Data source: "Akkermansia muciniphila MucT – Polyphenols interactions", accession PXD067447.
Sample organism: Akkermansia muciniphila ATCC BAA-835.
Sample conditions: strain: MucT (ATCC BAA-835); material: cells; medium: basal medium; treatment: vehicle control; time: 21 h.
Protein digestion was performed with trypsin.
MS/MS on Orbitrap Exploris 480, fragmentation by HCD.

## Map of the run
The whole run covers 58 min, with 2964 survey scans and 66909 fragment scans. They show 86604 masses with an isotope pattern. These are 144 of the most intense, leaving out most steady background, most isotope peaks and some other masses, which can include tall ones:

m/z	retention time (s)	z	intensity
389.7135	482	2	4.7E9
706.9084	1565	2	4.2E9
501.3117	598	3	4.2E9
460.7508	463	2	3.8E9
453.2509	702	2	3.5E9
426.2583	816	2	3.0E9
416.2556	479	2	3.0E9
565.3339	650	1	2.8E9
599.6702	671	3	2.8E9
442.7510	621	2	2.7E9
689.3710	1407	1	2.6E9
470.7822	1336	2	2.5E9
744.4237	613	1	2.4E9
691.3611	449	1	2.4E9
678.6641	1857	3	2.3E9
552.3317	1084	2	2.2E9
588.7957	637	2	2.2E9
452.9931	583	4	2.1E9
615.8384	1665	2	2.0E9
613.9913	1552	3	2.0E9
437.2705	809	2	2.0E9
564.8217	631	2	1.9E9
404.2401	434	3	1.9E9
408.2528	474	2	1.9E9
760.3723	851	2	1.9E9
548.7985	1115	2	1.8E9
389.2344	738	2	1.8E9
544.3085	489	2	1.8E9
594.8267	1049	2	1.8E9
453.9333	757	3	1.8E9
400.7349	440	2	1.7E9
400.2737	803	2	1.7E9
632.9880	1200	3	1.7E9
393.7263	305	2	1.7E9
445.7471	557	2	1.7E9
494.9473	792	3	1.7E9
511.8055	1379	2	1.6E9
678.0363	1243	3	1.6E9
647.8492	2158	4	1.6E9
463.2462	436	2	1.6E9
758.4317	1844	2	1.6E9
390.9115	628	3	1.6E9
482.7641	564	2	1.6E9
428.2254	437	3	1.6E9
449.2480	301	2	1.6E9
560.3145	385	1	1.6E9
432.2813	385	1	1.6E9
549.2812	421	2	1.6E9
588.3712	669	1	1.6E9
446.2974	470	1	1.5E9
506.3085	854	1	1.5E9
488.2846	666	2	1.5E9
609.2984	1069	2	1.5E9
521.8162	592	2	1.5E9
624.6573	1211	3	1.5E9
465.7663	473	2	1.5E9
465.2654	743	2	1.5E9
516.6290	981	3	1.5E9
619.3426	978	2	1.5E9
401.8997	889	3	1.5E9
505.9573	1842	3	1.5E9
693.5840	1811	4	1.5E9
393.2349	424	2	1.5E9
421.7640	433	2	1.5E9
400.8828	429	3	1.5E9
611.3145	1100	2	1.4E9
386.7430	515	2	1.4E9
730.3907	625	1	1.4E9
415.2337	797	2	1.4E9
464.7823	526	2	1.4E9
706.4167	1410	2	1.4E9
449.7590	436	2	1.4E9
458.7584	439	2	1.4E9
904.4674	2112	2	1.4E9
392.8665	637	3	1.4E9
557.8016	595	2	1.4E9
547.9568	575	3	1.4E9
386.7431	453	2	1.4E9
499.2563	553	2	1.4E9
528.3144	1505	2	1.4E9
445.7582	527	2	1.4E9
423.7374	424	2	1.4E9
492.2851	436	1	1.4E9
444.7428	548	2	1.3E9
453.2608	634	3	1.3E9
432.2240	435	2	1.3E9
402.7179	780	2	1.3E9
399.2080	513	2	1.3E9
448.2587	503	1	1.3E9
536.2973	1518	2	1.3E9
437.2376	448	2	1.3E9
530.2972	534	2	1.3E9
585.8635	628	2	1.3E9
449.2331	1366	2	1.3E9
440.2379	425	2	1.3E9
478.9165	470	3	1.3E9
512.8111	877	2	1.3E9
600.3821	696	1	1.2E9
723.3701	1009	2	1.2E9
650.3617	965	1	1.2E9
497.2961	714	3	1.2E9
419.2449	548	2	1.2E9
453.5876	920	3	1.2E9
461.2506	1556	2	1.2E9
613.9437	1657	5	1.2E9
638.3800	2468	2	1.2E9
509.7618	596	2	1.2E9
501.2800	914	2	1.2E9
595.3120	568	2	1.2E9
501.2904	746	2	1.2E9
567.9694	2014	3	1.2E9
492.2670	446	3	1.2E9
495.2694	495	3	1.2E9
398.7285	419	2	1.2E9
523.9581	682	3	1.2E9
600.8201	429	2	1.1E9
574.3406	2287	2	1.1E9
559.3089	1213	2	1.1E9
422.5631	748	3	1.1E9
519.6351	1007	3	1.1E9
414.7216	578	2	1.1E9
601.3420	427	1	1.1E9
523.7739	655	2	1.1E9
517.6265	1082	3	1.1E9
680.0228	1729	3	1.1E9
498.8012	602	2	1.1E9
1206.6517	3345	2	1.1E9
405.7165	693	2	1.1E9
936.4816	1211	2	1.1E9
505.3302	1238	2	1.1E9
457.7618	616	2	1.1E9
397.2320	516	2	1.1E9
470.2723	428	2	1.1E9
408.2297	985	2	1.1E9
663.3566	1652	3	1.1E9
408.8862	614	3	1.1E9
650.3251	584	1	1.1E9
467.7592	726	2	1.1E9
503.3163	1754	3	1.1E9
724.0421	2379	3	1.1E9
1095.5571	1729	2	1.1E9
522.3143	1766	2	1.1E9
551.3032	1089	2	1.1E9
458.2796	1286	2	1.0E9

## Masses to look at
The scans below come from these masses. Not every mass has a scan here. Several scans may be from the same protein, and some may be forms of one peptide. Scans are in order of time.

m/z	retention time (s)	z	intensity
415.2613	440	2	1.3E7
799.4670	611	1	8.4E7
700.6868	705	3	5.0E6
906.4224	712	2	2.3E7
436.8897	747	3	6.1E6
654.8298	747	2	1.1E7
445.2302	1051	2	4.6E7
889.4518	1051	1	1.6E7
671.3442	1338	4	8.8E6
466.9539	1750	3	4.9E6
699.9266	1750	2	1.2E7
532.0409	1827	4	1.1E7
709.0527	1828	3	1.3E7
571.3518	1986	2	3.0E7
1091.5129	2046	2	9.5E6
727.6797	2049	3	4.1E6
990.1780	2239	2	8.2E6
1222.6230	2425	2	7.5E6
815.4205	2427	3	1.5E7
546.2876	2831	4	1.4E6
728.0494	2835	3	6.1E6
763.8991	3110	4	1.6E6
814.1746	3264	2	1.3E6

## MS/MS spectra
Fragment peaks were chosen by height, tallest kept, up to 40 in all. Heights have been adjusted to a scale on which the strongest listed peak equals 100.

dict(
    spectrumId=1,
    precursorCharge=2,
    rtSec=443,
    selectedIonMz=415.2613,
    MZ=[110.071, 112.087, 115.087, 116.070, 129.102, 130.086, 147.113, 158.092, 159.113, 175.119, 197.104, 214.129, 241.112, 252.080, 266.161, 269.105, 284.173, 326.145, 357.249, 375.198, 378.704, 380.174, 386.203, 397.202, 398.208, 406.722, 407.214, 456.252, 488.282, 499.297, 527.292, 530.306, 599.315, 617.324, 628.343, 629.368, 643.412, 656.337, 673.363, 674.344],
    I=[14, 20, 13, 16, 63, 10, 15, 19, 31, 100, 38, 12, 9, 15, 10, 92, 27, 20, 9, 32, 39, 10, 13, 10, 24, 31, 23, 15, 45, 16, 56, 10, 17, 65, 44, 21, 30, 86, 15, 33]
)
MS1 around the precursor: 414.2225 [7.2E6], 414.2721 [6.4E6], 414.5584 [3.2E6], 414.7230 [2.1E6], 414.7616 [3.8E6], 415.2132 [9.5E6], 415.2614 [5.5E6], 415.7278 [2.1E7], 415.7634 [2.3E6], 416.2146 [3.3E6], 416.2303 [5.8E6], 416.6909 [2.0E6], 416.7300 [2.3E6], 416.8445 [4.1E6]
Putative peptide: TAVRARR
Match probability: 45%
Lower-ranked matches: SVTGKPIK, probability 10%
Ions assigned (best match):
  175.119 y1
  499.297 b5
  158.092 y1-NH3
  112.087 imm R-NH3

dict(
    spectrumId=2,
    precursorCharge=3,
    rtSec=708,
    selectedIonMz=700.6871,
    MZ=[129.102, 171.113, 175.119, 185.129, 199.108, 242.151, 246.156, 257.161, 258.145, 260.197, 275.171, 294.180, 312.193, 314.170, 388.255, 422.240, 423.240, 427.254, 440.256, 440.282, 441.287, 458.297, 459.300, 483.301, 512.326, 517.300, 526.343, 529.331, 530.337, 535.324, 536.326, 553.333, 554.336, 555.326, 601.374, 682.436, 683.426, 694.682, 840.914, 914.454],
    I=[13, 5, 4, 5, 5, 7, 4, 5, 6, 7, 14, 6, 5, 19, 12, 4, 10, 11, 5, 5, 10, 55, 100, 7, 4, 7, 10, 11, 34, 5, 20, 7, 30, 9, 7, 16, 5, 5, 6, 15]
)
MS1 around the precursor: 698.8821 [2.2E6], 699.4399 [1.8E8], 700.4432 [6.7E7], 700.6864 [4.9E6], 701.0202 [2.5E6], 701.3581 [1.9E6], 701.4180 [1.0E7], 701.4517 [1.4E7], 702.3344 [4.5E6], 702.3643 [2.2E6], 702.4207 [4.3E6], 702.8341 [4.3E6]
Putative peptide: SGKFESRKDAAGNTYLEAR
Match probability: 60%
Lower-ranked matches: none in contention
Ions assigned:
  175.119 y1
  246.156 y2
  840.914 y15^2+
  914.454 y16^2+
  694.682 prec-H2O^3+

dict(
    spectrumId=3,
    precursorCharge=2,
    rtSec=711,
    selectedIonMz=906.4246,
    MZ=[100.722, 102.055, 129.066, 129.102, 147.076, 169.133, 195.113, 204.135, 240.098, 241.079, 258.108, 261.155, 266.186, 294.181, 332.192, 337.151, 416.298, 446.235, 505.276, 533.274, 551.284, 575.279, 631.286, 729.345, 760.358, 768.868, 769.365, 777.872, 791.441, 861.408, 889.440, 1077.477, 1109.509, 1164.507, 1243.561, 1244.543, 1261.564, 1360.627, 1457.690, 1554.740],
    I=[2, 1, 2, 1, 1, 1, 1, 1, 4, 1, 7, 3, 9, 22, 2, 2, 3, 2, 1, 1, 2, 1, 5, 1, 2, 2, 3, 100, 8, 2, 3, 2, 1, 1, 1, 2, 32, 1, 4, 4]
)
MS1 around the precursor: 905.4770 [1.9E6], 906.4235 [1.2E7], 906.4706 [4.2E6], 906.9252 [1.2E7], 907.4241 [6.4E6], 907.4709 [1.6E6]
Putative peptide: EQPPVPSSETGQENAGGK
Match probability: 99%
Lower-ranked matches: none in contention
Ions assigned:
  204.135 y2
  261.155 y3
  332.192 y4
  446.235 y5
  575.279 y6
  760.358 y8
  861.408 y9
  1077.477 y11
  1164.507 y12
  1261.564 y13
  631.286 y13^2+
  1360.627 y14
  1457.690 y15
  729.345 y15^2+
  1554.740 y16
  777.872 y16^2+
  258.108 b2
  551.284 b5
  1109.509 b11
  129.102 y1-H2O
  1243.561 y13-H2O
  1244.543 y13-NH3
  768.868 y16-H2O^2+
  769.365 y16-NH3^2+
  240.098 b2-H2O
  241.079 b2-NH3
  337.151 b3-H2O
  533.274 b5-H2O
  102.055 a1
  129.066 internal AG
  195.113 internal PP
  294.181 internal PPV

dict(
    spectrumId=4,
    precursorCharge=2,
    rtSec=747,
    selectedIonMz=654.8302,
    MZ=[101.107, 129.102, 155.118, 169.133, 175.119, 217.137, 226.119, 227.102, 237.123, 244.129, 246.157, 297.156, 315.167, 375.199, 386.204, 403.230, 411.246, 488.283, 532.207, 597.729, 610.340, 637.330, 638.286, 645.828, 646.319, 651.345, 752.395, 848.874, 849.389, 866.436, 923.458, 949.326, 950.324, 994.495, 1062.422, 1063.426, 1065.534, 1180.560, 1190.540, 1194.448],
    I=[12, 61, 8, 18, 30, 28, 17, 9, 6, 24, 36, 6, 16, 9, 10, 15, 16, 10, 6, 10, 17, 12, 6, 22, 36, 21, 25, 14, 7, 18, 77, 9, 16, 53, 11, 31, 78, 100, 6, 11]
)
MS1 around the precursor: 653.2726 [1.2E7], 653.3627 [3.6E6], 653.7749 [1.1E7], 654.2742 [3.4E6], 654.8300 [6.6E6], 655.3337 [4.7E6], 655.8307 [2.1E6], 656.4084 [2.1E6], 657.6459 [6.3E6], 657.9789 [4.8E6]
Putative peptide: KDAAGNTYLEAR
Match probability: 99%
Lower-ranked matches: none in contention
Ions assigned:
  175.119 y1
  246.157 y2
  375.199 y3
  488.283 y4
  651.345 y5
  752.395 y6
  866.436 y7
  923.458 y8
  994.495 y9
  1065.534 y10
  1180.560 y11
  244.129 b2
  315.167 b3
  386.204 b4
  226.119 b2-H2O
  227.102 b2-NH3
  297.156 b3-H2O
  101.107 a1
  645.828 prec-H2O^2+
  646.319 prec-NH3^2+

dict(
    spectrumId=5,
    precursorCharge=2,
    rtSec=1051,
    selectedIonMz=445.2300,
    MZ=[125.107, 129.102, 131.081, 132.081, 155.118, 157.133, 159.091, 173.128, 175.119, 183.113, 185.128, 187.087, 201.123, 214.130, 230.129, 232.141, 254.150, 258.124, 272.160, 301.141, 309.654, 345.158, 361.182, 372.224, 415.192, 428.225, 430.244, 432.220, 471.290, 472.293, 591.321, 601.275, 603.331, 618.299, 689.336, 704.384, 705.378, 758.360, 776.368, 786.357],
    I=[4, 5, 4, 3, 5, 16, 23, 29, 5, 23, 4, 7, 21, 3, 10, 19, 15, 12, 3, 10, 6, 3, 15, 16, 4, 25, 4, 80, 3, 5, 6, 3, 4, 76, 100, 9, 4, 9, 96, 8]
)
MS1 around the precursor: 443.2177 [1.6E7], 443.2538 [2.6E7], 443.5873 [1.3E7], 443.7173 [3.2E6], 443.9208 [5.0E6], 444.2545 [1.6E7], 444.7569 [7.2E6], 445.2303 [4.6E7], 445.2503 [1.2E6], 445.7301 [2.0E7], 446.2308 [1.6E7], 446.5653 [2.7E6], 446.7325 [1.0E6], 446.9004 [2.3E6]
Putative peptide: LSAWAEGR
Match probability: 99%
Lower-ranked matches: none in contention
Ions assigned:
  175.119 y1
  232.141 y2
  361.182 y3
  432.220 y4
  618.299 y5
  309.654 y5^2+
  689.336 y6
  776.368 y7
  201.123 b2
  272.160 b3
  214.130 y2-H2O
  415.192 y4-NH3
  601.275 y5-NH3
  301.141 y5-NH3^2+
  758.360 y7-H2O
  183.113 b2-H2O
  254.150 b3-H2O
  173.128 a2
  230.129 internal AW-CO
  258.124 internal AW
  345.158 internal SAW
  159.091 imm W

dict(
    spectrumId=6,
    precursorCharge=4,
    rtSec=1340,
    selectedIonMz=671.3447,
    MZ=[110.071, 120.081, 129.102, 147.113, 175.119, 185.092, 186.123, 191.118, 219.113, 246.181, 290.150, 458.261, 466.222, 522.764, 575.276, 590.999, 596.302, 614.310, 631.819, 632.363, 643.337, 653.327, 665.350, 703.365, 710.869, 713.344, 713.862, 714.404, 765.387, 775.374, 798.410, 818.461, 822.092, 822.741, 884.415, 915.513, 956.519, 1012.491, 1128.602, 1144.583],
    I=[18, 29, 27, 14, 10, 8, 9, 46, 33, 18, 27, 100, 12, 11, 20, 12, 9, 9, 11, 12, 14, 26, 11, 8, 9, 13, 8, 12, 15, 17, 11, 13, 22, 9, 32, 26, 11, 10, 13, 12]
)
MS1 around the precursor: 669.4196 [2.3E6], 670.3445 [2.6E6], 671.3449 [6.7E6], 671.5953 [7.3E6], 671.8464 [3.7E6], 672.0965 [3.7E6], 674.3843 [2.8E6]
Putative peptide: AFAVADHQTAHIYINDPSVKEEVK
Match probability: 99%
Lower-ranked matches: none in contention
Ions assigned:
  147.113 y1
  246.181 y2
  632.363 y5
  818.461 y7
  915.513 y8
  458.261 y8^2+
  1144.583 y10
  710.869 y12^2+
  703.365 y18^3+
  765.387 y20^3+
  798.410 y21^3+
  822.092 y22^3+
  219.113 b2
  290.150 b3
  575.276 b6
  1012.491 b10
  631.819 b12^2+
  713.344 b13^2+
  884.415 b16^2+
  129.102 y1-H2O
  714.404 y6-NH3
  191.118 a2
  185.092 internal PS
  110.071 imm H
  120.081 imm F

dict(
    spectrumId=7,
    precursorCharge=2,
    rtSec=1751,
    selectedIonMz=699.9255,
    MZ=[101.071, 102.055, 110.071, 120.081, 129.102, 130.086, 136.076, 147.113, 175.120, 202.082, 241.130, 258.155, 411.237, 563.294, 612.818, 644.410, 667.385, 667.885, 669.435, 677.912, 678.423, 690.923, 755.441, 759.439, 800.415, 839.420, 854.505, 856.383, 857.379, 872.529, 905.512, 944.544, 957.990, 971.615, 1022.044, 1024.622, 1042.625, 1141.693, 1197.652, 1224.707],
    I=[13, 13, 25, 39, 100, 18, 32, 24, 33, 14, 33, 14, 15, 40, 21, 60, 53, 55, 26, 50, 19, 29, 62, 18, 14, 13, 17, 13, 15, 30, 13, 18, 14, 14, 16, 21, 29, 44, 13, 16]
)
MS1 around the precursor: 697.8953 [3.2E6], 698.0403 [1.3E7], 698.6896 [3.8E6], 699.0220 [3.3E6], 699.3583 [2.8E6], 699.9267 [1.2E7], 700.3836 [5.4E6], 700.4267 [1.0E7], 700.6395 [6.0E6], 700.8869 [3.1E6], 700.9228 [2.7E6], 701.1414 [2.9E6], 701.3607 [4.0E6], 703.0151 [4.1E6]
Putative peptide: TRVAVIDVVALSR
Match probability: 99%
Lower-ranked matches: none in contention
Ions assigned:
  175.120 y1
  644.410 y6
  759.439 y7
  872.529 y8
  1042.625 y10
  1141.693 y11
  258.155 b2
  755.441 b7
  854.505 b8
  1024.622 b10
  1224.707 b12
  241.130 b2-NH3
  411.237 b4-NH3
  690.923 prec-H2O^2+

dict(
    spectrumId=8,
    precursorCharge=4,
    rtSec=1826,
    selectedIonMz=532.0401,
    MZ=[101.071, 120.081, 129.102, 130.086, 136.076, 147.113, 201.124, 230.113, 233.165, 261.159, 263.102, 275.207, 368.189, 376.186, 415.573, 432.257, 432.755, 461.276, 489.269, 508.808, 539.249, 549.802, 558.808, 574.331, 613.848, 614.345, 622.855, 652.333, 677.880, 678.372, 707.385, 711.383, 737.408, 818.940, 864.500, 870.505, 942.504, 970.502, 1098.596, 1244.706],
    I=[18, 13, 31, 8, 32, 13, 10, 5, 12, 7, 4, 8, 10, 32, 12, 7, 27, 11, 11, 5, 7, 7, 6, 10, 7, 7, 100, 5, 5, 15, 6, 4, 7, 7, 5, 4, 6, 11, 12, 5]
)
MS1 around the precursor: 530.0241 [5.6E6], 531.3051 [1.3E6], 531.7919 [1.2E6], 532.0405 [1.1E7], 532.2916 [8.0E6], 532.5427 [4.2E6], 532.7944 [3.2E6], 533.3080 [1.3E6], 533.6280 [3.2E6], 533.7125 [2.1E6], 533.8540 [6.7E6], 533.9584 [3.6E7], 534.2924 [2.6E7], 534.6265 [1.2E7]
Putative peptide: IFDIYTQPMELRETIKK
Match probability: 99%
Lower-ranked matches: none in contention
Ions assigned:
  147.113 y1
  275.207 y2
  508.808 y8^2+
  574.331 y9^2+
  1244.706 y10
  622.855 y10^2+
  415.573 y10^3+
  737.408 y12^2+
  818.940 y13^2+
  261.159 b2
  376.186 b3
  489.269 b4
  652.333 b5
  129.102 y1-H2O
  130.086 y1-NH3
  613.848 y10-H2O^2+
  614.345 y10-NH3^2+
  677.880 y11-H2O^2+
  678.372 y11-NH3^2+
  233.165 a2
  461.276 a4
  230.113 internal TQ
  263.102 internal FD
  539.249 internal FDIY
  101.071 imm Q
  120.081 imm F
  136.076 imm Y

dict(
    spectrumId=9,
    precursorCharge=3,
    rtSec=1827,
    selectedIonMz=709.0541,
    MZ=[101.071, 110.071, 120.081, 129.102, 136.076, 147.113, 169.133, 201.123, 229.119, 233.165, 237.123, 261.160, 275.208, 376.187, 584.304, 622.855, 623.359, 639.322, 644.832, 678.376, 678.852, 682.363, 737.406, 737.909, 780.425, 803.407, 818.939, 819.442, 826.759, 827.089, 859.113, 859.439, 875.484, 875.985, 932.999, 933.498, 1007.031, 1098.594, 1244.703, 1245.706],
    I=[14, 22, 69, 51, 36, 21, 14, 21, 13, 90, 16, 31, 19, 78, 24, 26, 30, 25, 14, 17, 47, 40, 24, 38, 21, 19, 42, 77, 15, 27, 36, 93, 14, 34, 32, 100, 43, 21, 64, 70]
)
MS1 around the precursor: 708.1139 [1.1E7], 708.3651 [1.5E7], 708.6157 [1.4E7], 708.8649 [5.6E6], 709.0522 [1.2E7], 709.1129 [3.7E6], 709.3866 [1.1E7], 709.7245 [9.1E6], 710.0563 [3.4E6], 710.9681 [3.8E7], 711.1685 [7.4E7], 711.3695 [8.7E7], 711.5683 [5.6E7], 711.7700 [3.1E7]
Same neutral mass as scan 8, at another charge and at about the same time. Shared peaks include scan 8's b2, b3, y1, y2, y10, y10^2+, y12^2+ and y13^2+.
Putative peptide: IFDIYTQPMELRETIKK
Match probability: 90%
Lower-ranked matches: none in contention
Ions assigned:
  147.113 y1
  275.208 y2
  1244.703 y10
  622.855 y10^2+
  737.406 y12^2+
  818.939 y13^2+
  875.484 y14^2+
  932.999 y15^2+
  261.160 b2
  376.187 b3
  129.102 y1-H2O
  678.376 y11-NH3^2+
  233.165 a2
  101.071 imm Q
  120.081 imm F
  136.076 imm Y
  623.359 y10^2+ iso1
  737.909 y12^2+ iso1
  819.442 y13^2+ iso1
  1245.706 y10 iso1

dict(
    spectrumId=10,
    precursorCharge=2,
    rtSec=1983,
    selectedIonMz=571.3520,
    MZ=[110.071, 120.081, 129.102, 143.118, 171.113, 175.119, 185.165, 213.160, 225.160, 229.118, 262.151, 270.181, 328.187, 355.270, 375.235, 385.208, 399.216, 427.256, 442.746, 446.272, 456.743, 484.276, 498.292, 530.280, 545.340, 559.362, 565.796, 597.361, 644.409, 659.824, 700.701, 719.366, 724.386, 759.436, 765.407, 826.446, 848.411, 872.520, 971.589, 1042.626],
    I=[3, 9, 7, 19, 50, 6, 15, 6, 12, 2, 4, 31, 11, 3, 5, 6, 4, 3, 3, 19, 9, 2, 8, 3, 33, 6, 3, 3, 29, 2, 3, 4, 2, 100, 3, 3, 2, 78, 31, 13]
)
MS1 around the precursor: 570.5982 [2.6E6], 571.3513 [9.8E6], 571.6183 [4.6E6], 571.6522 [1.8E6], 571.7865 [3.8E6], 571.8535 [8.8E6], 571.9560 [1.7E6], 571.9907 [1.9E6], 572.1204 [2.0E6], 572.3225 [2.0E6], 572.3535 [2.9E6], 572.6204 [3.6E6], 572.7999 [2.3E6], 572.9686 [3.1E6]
Compared with scan 7, the neutral mass is about 257.15 Da lighter. The peaks in common include scan 7's y1, y6, y7, y8 and y10. Moved by the same mass: scan 7's b7 to 498.292 (b5 here), b8 to 597.361 (b6 here).
Putative peptide: VAVIDVVALSR
Match probability: 99%
Lower-ranked matches: none in contention
Ions assigned:
  175.119 y1
  262.151 y2
  375.235 y3
  446.272 y4
  545.340 y5
  644.409 y6
  759.436 y7
  872.520 y8
  971.589 y9
  1042.626 y10
  171.113 b2
  270.181 b3
  498.292 b5
  597.361 b6
  143.118 a2
  185.165 internal VI-CO
  213.160 internal VI
  229.118 internal ID
  328.187 internal VID
  385.208 internal DVVA
  427.256 internal VIDV

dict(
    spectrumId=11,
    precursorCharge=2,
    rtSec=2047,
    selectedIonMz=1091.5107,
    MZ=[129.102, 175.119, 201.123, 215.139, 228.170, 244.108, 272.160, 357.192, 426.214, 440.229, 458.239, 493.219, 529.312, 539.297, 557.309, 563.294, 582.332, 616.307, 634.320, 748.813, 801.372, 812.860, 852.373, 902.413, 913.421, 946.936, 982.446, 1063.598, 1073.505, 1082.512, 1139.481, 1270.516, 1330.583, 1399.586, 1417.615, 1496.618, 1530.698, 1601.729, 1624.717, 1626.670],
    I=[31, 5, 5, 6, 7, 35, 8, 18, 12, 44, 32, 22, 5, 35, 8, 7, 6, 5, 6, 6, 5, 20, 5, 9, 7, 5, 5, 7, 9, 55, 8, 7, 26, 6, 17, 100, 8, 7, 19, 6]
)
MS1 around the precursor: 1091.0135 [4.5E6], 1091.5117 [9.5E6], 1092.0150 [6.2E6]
Putative peptide: GWITVKPEMGTEMLDCGASR at M+1
Match probability: 99%
Lower-ranked matches: none in contention
Ions assigned:
  175.119 y1
  493.219 y5
  852.373 y8
  1139.481 y11
  1270.516 y12
  1496.618 y14
  748.813 y14^2+
  1624.717 y15
  812.860 y15^2+
  244.108 b2
  357.192 b3
  458.239 b4
  557.309 b5
  440.229 b4-H2O
  539.297 b5-H2O
  529.312 a5
  201.123 internal TV
  215.139 internal IT
  228.170 internal VK

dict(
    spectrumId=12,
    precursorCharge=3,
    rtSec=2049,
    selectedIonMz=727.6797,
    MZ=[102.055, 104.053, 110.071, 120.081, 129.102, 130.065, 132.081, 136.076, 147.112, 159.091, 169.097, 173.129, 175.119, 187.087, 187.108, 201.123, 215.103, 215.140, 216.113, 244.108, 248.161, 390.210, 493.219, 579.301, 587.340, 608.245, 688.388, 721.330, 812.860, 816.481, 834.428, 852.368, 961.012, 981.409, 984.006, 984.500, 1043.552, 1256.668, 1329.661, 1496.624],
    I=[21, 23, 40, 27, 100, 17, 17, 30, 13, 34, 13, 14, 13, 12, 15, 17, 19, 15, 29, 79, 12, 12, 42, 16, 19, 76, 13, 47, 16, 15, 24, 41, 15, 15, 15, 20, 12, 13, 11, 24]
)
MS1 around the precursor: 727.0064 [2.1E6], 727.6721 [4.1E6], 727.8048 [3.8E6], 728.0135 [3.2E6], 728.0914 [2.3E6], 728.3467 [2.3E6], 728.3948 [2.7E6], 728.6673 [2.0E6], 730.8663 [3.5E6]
Putative peptide: GWITVKPEMGTEMLDCGASR
Match probability: 99%
Lower-ranked matches: none in contention
Ions assigned:
  175.119 y1
  390.210 y4
  493.219 y5
  608.245 y6
  721.330 y7
  852.368 y8
  981.409 y9
  1496.624 y14
  812.860 y15^2+
  244.108 b2
  1329.661 b12
  216.113 a2
  173.129 internal TV-CO
  201.123 internal TV
  215.140 internal IT
  102.055 imm E
  104.053 imm M
  159.091 imm W

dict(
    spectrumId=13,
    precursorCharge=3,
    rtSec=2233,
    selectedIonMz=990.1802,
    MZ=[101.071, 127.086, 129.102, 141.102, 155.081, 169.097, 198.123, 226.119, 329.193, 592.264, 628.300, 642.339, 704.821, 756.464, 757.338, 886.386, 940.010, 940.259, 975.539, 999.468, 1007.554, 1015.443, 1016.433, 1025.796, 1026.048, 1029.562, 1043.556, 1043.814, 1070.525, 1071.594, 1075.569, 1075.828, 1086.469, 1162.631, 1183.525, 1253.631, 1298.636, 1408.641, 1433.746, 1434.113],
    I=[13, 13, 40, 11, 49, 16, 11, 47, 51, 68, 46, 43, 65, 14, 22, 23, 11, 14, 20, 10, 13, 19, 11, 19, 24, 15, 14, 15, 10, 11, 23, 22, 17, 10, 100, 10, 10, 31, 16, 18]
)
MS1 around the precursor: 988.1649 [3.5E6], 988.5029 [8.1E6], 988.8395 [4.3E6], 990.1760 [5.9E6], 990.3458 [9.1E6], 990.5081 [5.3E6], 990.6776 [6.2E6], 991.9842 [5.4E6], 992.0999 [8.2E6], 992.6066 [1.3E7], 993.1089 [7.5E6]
Putative peptide: unassigned

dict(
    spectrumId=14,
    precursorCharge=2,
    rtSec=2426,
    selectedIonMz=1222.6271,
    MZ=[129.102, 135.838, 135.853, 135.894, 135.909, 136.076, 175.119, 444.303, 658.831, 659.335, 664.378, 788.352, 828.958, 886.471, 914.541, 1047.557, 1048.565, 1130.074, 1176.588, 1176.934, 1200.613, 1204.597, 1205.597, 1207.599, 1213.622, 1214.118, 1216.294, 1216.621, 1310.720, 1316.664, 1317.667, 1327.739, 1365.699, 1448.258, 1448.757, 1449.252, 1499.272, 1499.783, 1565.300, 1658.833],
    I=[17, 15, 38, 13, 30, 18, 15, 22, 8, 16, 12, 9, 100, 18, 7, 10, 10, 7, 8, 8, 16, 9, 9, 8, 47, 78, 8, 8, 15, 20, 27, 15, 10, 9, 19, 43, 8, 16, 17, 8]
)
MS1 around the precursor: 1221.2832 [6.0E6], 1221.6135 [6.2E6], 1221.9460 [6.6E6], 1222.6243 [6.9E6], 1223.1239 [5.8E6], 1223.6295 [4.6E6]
Putative peptide: NASVTAEDISEPLTWISADRIR
Match probability: 90%
Lower-ranked matches: none in contention
Ions assigned:
  175.119 y1
  444.303 y3
  1327.739 y11
  664.378 y11^2+
  828.958 y14^2+
  886.471 y15^2+
  1130.074 y20^2+
  788.352 b8
  1310.720 y11-NH3
  1213.622 prec-H2O^2+
  1214.118 prec-NH3^2+

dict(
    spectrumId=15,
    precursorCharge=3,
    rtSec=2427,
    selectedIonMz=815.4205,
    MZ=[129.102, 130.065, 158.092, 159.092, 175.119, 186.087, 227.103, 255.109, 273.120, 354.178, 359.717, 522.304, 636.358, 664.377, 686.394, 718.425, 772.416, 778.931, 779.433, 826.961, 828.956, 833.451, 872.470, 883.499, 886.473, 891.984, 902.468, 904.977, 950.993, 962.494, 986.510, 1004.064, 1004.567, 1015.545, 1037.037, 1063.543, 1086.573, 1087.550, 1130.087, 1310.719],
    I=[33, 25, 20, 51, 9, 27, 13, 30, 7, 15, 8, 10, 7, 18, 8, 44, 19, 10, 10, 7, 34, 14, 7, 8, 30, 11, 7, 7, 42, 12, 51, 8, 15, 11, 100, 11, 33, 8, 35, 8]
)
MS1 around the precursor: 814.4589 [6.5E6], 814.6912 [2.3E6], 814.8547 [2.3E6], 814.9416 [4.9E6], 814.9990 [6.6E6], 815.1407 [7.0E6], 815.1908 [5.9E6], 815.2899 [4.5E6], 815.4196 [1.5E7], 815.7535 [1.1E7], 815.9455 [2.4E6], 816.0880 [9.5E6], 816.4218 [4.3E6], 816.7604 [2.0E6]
Same neutral mass as scan 14, in a different charge state and at about the same time. Recurring here: scan 14's y1, y11^2+, y14^2+, y15^2+ and y20^2+.
Putative peptide: NASVTAEDISEPLTWISADRIR
Match probability: 90%
Lower-ranked matches: none in contention
Ions assigned:
  175.119 y1
  664.377 y11^2+
  772.416 y13^2+
  828.956 y14^2+
  886.473 y15^2+
  950.993 y16^2+
  986.510 y17^2+
  1037.037 y18^2+
  1086.573 y19^2+
  1130.087 y20^2+
  186.087 b2
  273.120 b3
  1310.719 y11-NH3
  255.109 b3-H2O
  354.178 b4-H2O
  158.092 a2
  227.103 internal EP
  159.092 imm W

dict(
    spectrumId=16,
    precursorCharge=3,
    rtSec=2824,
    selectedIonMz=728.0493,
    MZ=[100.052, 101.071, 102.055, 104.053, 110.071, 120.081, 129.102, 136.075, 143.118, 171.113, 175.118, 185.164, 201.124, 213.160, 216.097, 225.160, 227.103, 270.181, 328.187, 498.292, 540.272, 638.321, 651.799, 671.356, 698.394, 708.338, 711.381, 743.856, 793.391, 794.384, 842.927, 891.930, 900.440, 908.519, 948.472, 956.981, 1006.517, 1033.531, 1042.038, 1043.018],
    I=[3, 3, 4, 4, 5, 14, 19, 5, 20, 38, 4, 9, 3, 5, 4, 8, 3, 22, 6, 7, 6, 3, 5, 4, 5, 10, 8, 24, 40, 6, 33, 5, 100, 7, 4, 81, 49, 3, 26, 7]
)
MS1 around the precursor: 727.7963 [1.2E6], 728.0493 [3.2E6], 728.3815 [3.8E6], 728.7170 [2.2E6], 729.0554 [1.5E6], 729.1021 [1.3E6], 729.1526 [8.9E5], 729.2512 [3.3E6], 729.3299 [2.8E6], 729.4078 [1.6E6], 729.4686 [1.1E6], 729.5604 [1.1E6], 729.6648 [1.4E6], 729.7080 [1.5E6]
Relative to scan 10, the neutral mass is about 1040.44 Da heavier. Recurring here: scan 10's b2, b3, b5 and y1.
Putative peptide: VAVIDVVALSRQMMEHMPR
Match probability: 99%
Lower-ranked matches: none in contention
Ions assigned:
  175.118 y1
  540.272 y4
  651.799 y10^2+
  708.338 y11^2+
  743.856 y12^2+
  793.391 y13^2+
  842.927 y14^2+
  900.440 y15^2+
  956.981 y16^2+
  638.321 y16^3+
  1006.517 y17^2+
  1042.038 y18^2+
  171.113 b2
  270.181 b3
  498.292 b5
  891.930 y15-NH3^2+
  948.472 y16-NH3^2+
  143.118 a2
  185.164 internal VI-CO
  201.124 internal LS
  213.160 internal VI
  328.187 internal VID
  101.071 imm Q
  102.055 imm E
  104.053 imm M
  110.071 imm H

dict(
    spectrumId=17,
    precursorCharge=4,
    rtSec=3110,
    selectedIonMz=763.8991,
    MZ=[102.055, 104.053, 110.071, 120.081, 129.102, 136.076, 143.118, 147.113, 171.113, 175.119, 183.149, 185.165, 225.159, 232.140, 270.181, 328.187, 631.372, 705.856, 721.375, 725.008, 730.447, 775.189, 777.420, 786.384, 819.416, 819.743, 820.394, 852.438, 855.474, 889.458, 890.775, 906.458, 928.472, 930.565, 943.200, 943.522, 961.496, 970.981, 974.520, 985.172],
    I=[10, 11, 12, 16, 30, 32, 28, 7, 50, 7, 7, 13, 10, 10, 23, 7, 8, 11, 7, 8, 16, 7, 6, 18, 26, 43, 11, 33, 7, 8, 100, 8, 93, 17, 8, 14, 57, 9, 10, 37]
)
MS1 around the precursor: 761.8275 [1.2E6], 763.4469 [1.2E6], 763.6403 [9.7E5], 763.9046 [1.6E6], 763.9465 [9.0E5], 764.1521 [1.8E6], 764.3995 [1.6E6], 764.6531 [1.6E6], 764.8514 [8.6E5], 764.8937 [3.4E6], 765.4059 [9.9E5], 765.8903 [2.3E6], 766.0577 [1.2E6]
Relative to scan 16, the neutral mass is about 870.44 Da heavier. The peaks in common include that scan's b2, b3 and y1. Shifted by that mass, divided by the ion's charge: scan 16's y16^3+ to 928.472 (y24^3+ here).
Putative peptide: VAVIDVVALSRQMMEHMPRLSAWAEGR
Match probability: 90%
Lower-ranked matches: none in contention
Ions assigned:
  175.119 y1
  232.140 y2
  889.458 y8
  705.856 y12^2+
  725.008 y18^3+
  786.384 y20^3+
  819.416 y21^3+
  852.438 y22^3+
  890.775 y23^3+
  928.472 y24^3+
  961.496 y25^3+
  721.375 y25^4+
  985.172 y26^3+
  171.113 b2
  270.181 b3
  143.118 a2
  328.187 internal VID
  102.055 imm E
  104.053 imm M
  110.071 imm H

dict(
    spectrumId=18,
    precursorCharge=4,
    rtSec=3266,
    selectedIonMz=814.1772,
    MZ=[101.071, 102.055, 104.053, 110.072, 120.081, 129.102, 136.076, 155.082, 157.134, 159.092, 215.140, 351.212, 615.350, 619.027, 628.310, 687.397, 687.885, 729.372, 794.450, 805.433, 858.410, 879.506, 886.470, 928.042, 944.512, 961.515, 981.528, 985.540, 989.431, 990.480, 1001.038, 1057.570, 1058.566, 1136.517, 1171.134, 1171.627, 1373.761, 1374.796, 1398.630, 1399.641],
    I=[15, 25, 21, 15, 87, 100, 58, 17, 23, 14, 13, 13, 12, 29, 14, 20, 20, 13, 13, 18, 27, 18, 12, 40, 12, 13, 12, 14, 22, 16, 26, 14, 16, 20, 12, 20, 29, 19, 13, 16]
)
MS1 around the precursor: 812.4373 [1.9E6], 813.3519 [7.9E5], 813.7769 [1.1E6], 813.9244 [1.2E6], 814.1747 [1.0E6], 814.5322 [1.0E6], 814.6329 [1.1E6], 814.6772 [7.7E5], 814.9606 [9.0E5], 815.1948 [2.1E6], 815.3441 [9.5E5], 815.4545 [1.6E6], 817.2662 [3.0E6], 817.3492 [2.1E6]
Putative peptide: KPGYDPAEMFFDPGLTLPMFHAAAFLLKK at M+1
Match probability: 90%
Lower-ranked matches: none in contention
Ions assigned:
  1373.761 y12
  687.397 y12^2+
  794.450 y14^2+
  879.506 y16^2+
  928.042 y17^2+
  619.027 y17^3+
  985.540 y18^2+
  858.410 b8
  989.431 b9
  1136.517 b10
  1398.630 b12
  129.102 y1-H2O
  155.082 internal PG
  215.140 internal LT
  102.055 imm E
  104.053 imm M
  110.072 imm H
  120.081 imm F
  136.076 imm Y
  1399.641 b12 iso1

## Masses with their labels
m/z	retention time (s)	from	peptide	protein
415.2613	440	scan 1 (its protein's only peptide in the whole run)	TAVRARR (only a guess)	ParB/Sulfiredoxin domain-containing protein (A0A2N8HF16), if the peptide is right (rests on one peptide)
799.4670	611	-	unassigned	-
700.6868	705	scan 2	SGKFESRKDAAGNTYLEAR (uncertain)	Organic solvent tolerance protein OstA-like protein (B2UKY8), if the peptide is right
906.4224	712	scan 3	EQPPVPSSETGQENAGGK	Organic solvent tolerance protein OstA-like protein (B2UKY8)
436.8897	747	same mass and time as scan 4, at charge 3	KDAAGNTYLEAR	Organic solvent tolerance protein OstA-like protein (B2UKY8)
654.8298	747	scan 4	KDAAGNTYLEAR	Organic solvent tolerance protein OstA-like protein (B2UKY8)
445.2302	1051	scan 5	LSAWAEGR	Type I phosphodiesterase/nucleotide pyrophosphatase (B2UNC3)
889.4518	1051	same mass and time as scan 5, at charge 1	LSAWAEGR	Type I phosphodiesterase/nucleotide pyrophosphatase (B2UNC3)
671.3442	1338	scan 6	AFAVADHQTAHIYINDPSVKEEVK	Type I phosphodiesterase/nucleotide pyrophosphatase (B2UNC3)
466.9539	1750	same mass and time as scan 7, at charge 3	TRVAVIDVVALSR	Type I phosphodiesterase/nucleotide pyrophosphatase (B2UNC3)
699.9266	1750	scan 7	TRVAVIDVVALSR	Type I phosphodiesterase/nucleotide pyrophosphatase (B2UNC3)
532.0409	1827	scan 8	IFDIYTQPMELRETIKK	Type I phosphodiesterase/nucleotide pyrophosphatase (B2UNC3)
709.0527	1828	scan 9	IFDIYTQPMELRETIKK	Type I phosphodiesterase/nucleotide pyrophosphatase (B2UNC3)
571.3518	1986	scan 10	VAVIDVVALSR	Type I phosphodiesterase/nucleotide pyrophosphatase (B2UNC3)
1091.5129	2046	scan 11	GWITVKPEMGTEMLDCGASR at M+1	Type I phosphodiesterase/nucleotide pyrophosphatase (B2UNC3)
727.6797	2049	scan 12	GWITVKPEMGTEMLDCGASR	Type I phosphodiesterase/nucleotide pyrophosphatase (B2UNC3)
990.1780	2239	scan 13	unassigned	-
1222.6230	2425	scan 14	NASVTAEDISEPLTWISADRIR	Organic solvent tolerance protein OstA-like protein (B2UKY8)
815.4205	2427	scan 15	NASVTAEDISEPLTWISADRIR	Organic solvent tolerance protein OstA-like protein (B2UKY8)
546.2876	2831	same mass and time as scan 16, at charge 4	VAVIDVVALSRQMMEHMPR	Type I phosphodiesterase/nucleotide pyrophosphatase (B2UNC3)
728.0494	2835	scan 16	VAVIDVVALSRQMMEHMPR	Type I phosphodiesterase/nucleotide pyrophosphatase (B2UNC3)
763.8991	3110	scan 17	VAVIDVVALSRQMMEHMPRLSAWAEGR	Type I phosphodiesterase/nucleotide pyrophosphatase (B2UNC3)
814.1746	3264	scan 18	KPGYDPAEMFFDPGLTLPMFHAAAFLLKK at M+1	Type I phosphodiesterase/nucleotide pyrophosphatase (B2UNC3)

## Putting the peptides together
- Scans 3, 4, 14 and 15: 3 peptides of Organic solvent tolerance protein OstA-like protein (Amuc_1439, B2UKY8). These scans cover residues 27-44 and 167-200 of its 795 residues. Scan 2 may belong here too.
- Scans 5, 6, 7, 8, 9, 10, 11, 12, 16, 17 and 18: 9 peptides of Type I phosphodiesterase/nucleotide pyrophosphatase (Amuc_0396, B2UNC3). These scans cover residues 18-46, 149-165, 275-318 and 382-410 of its 471 residues.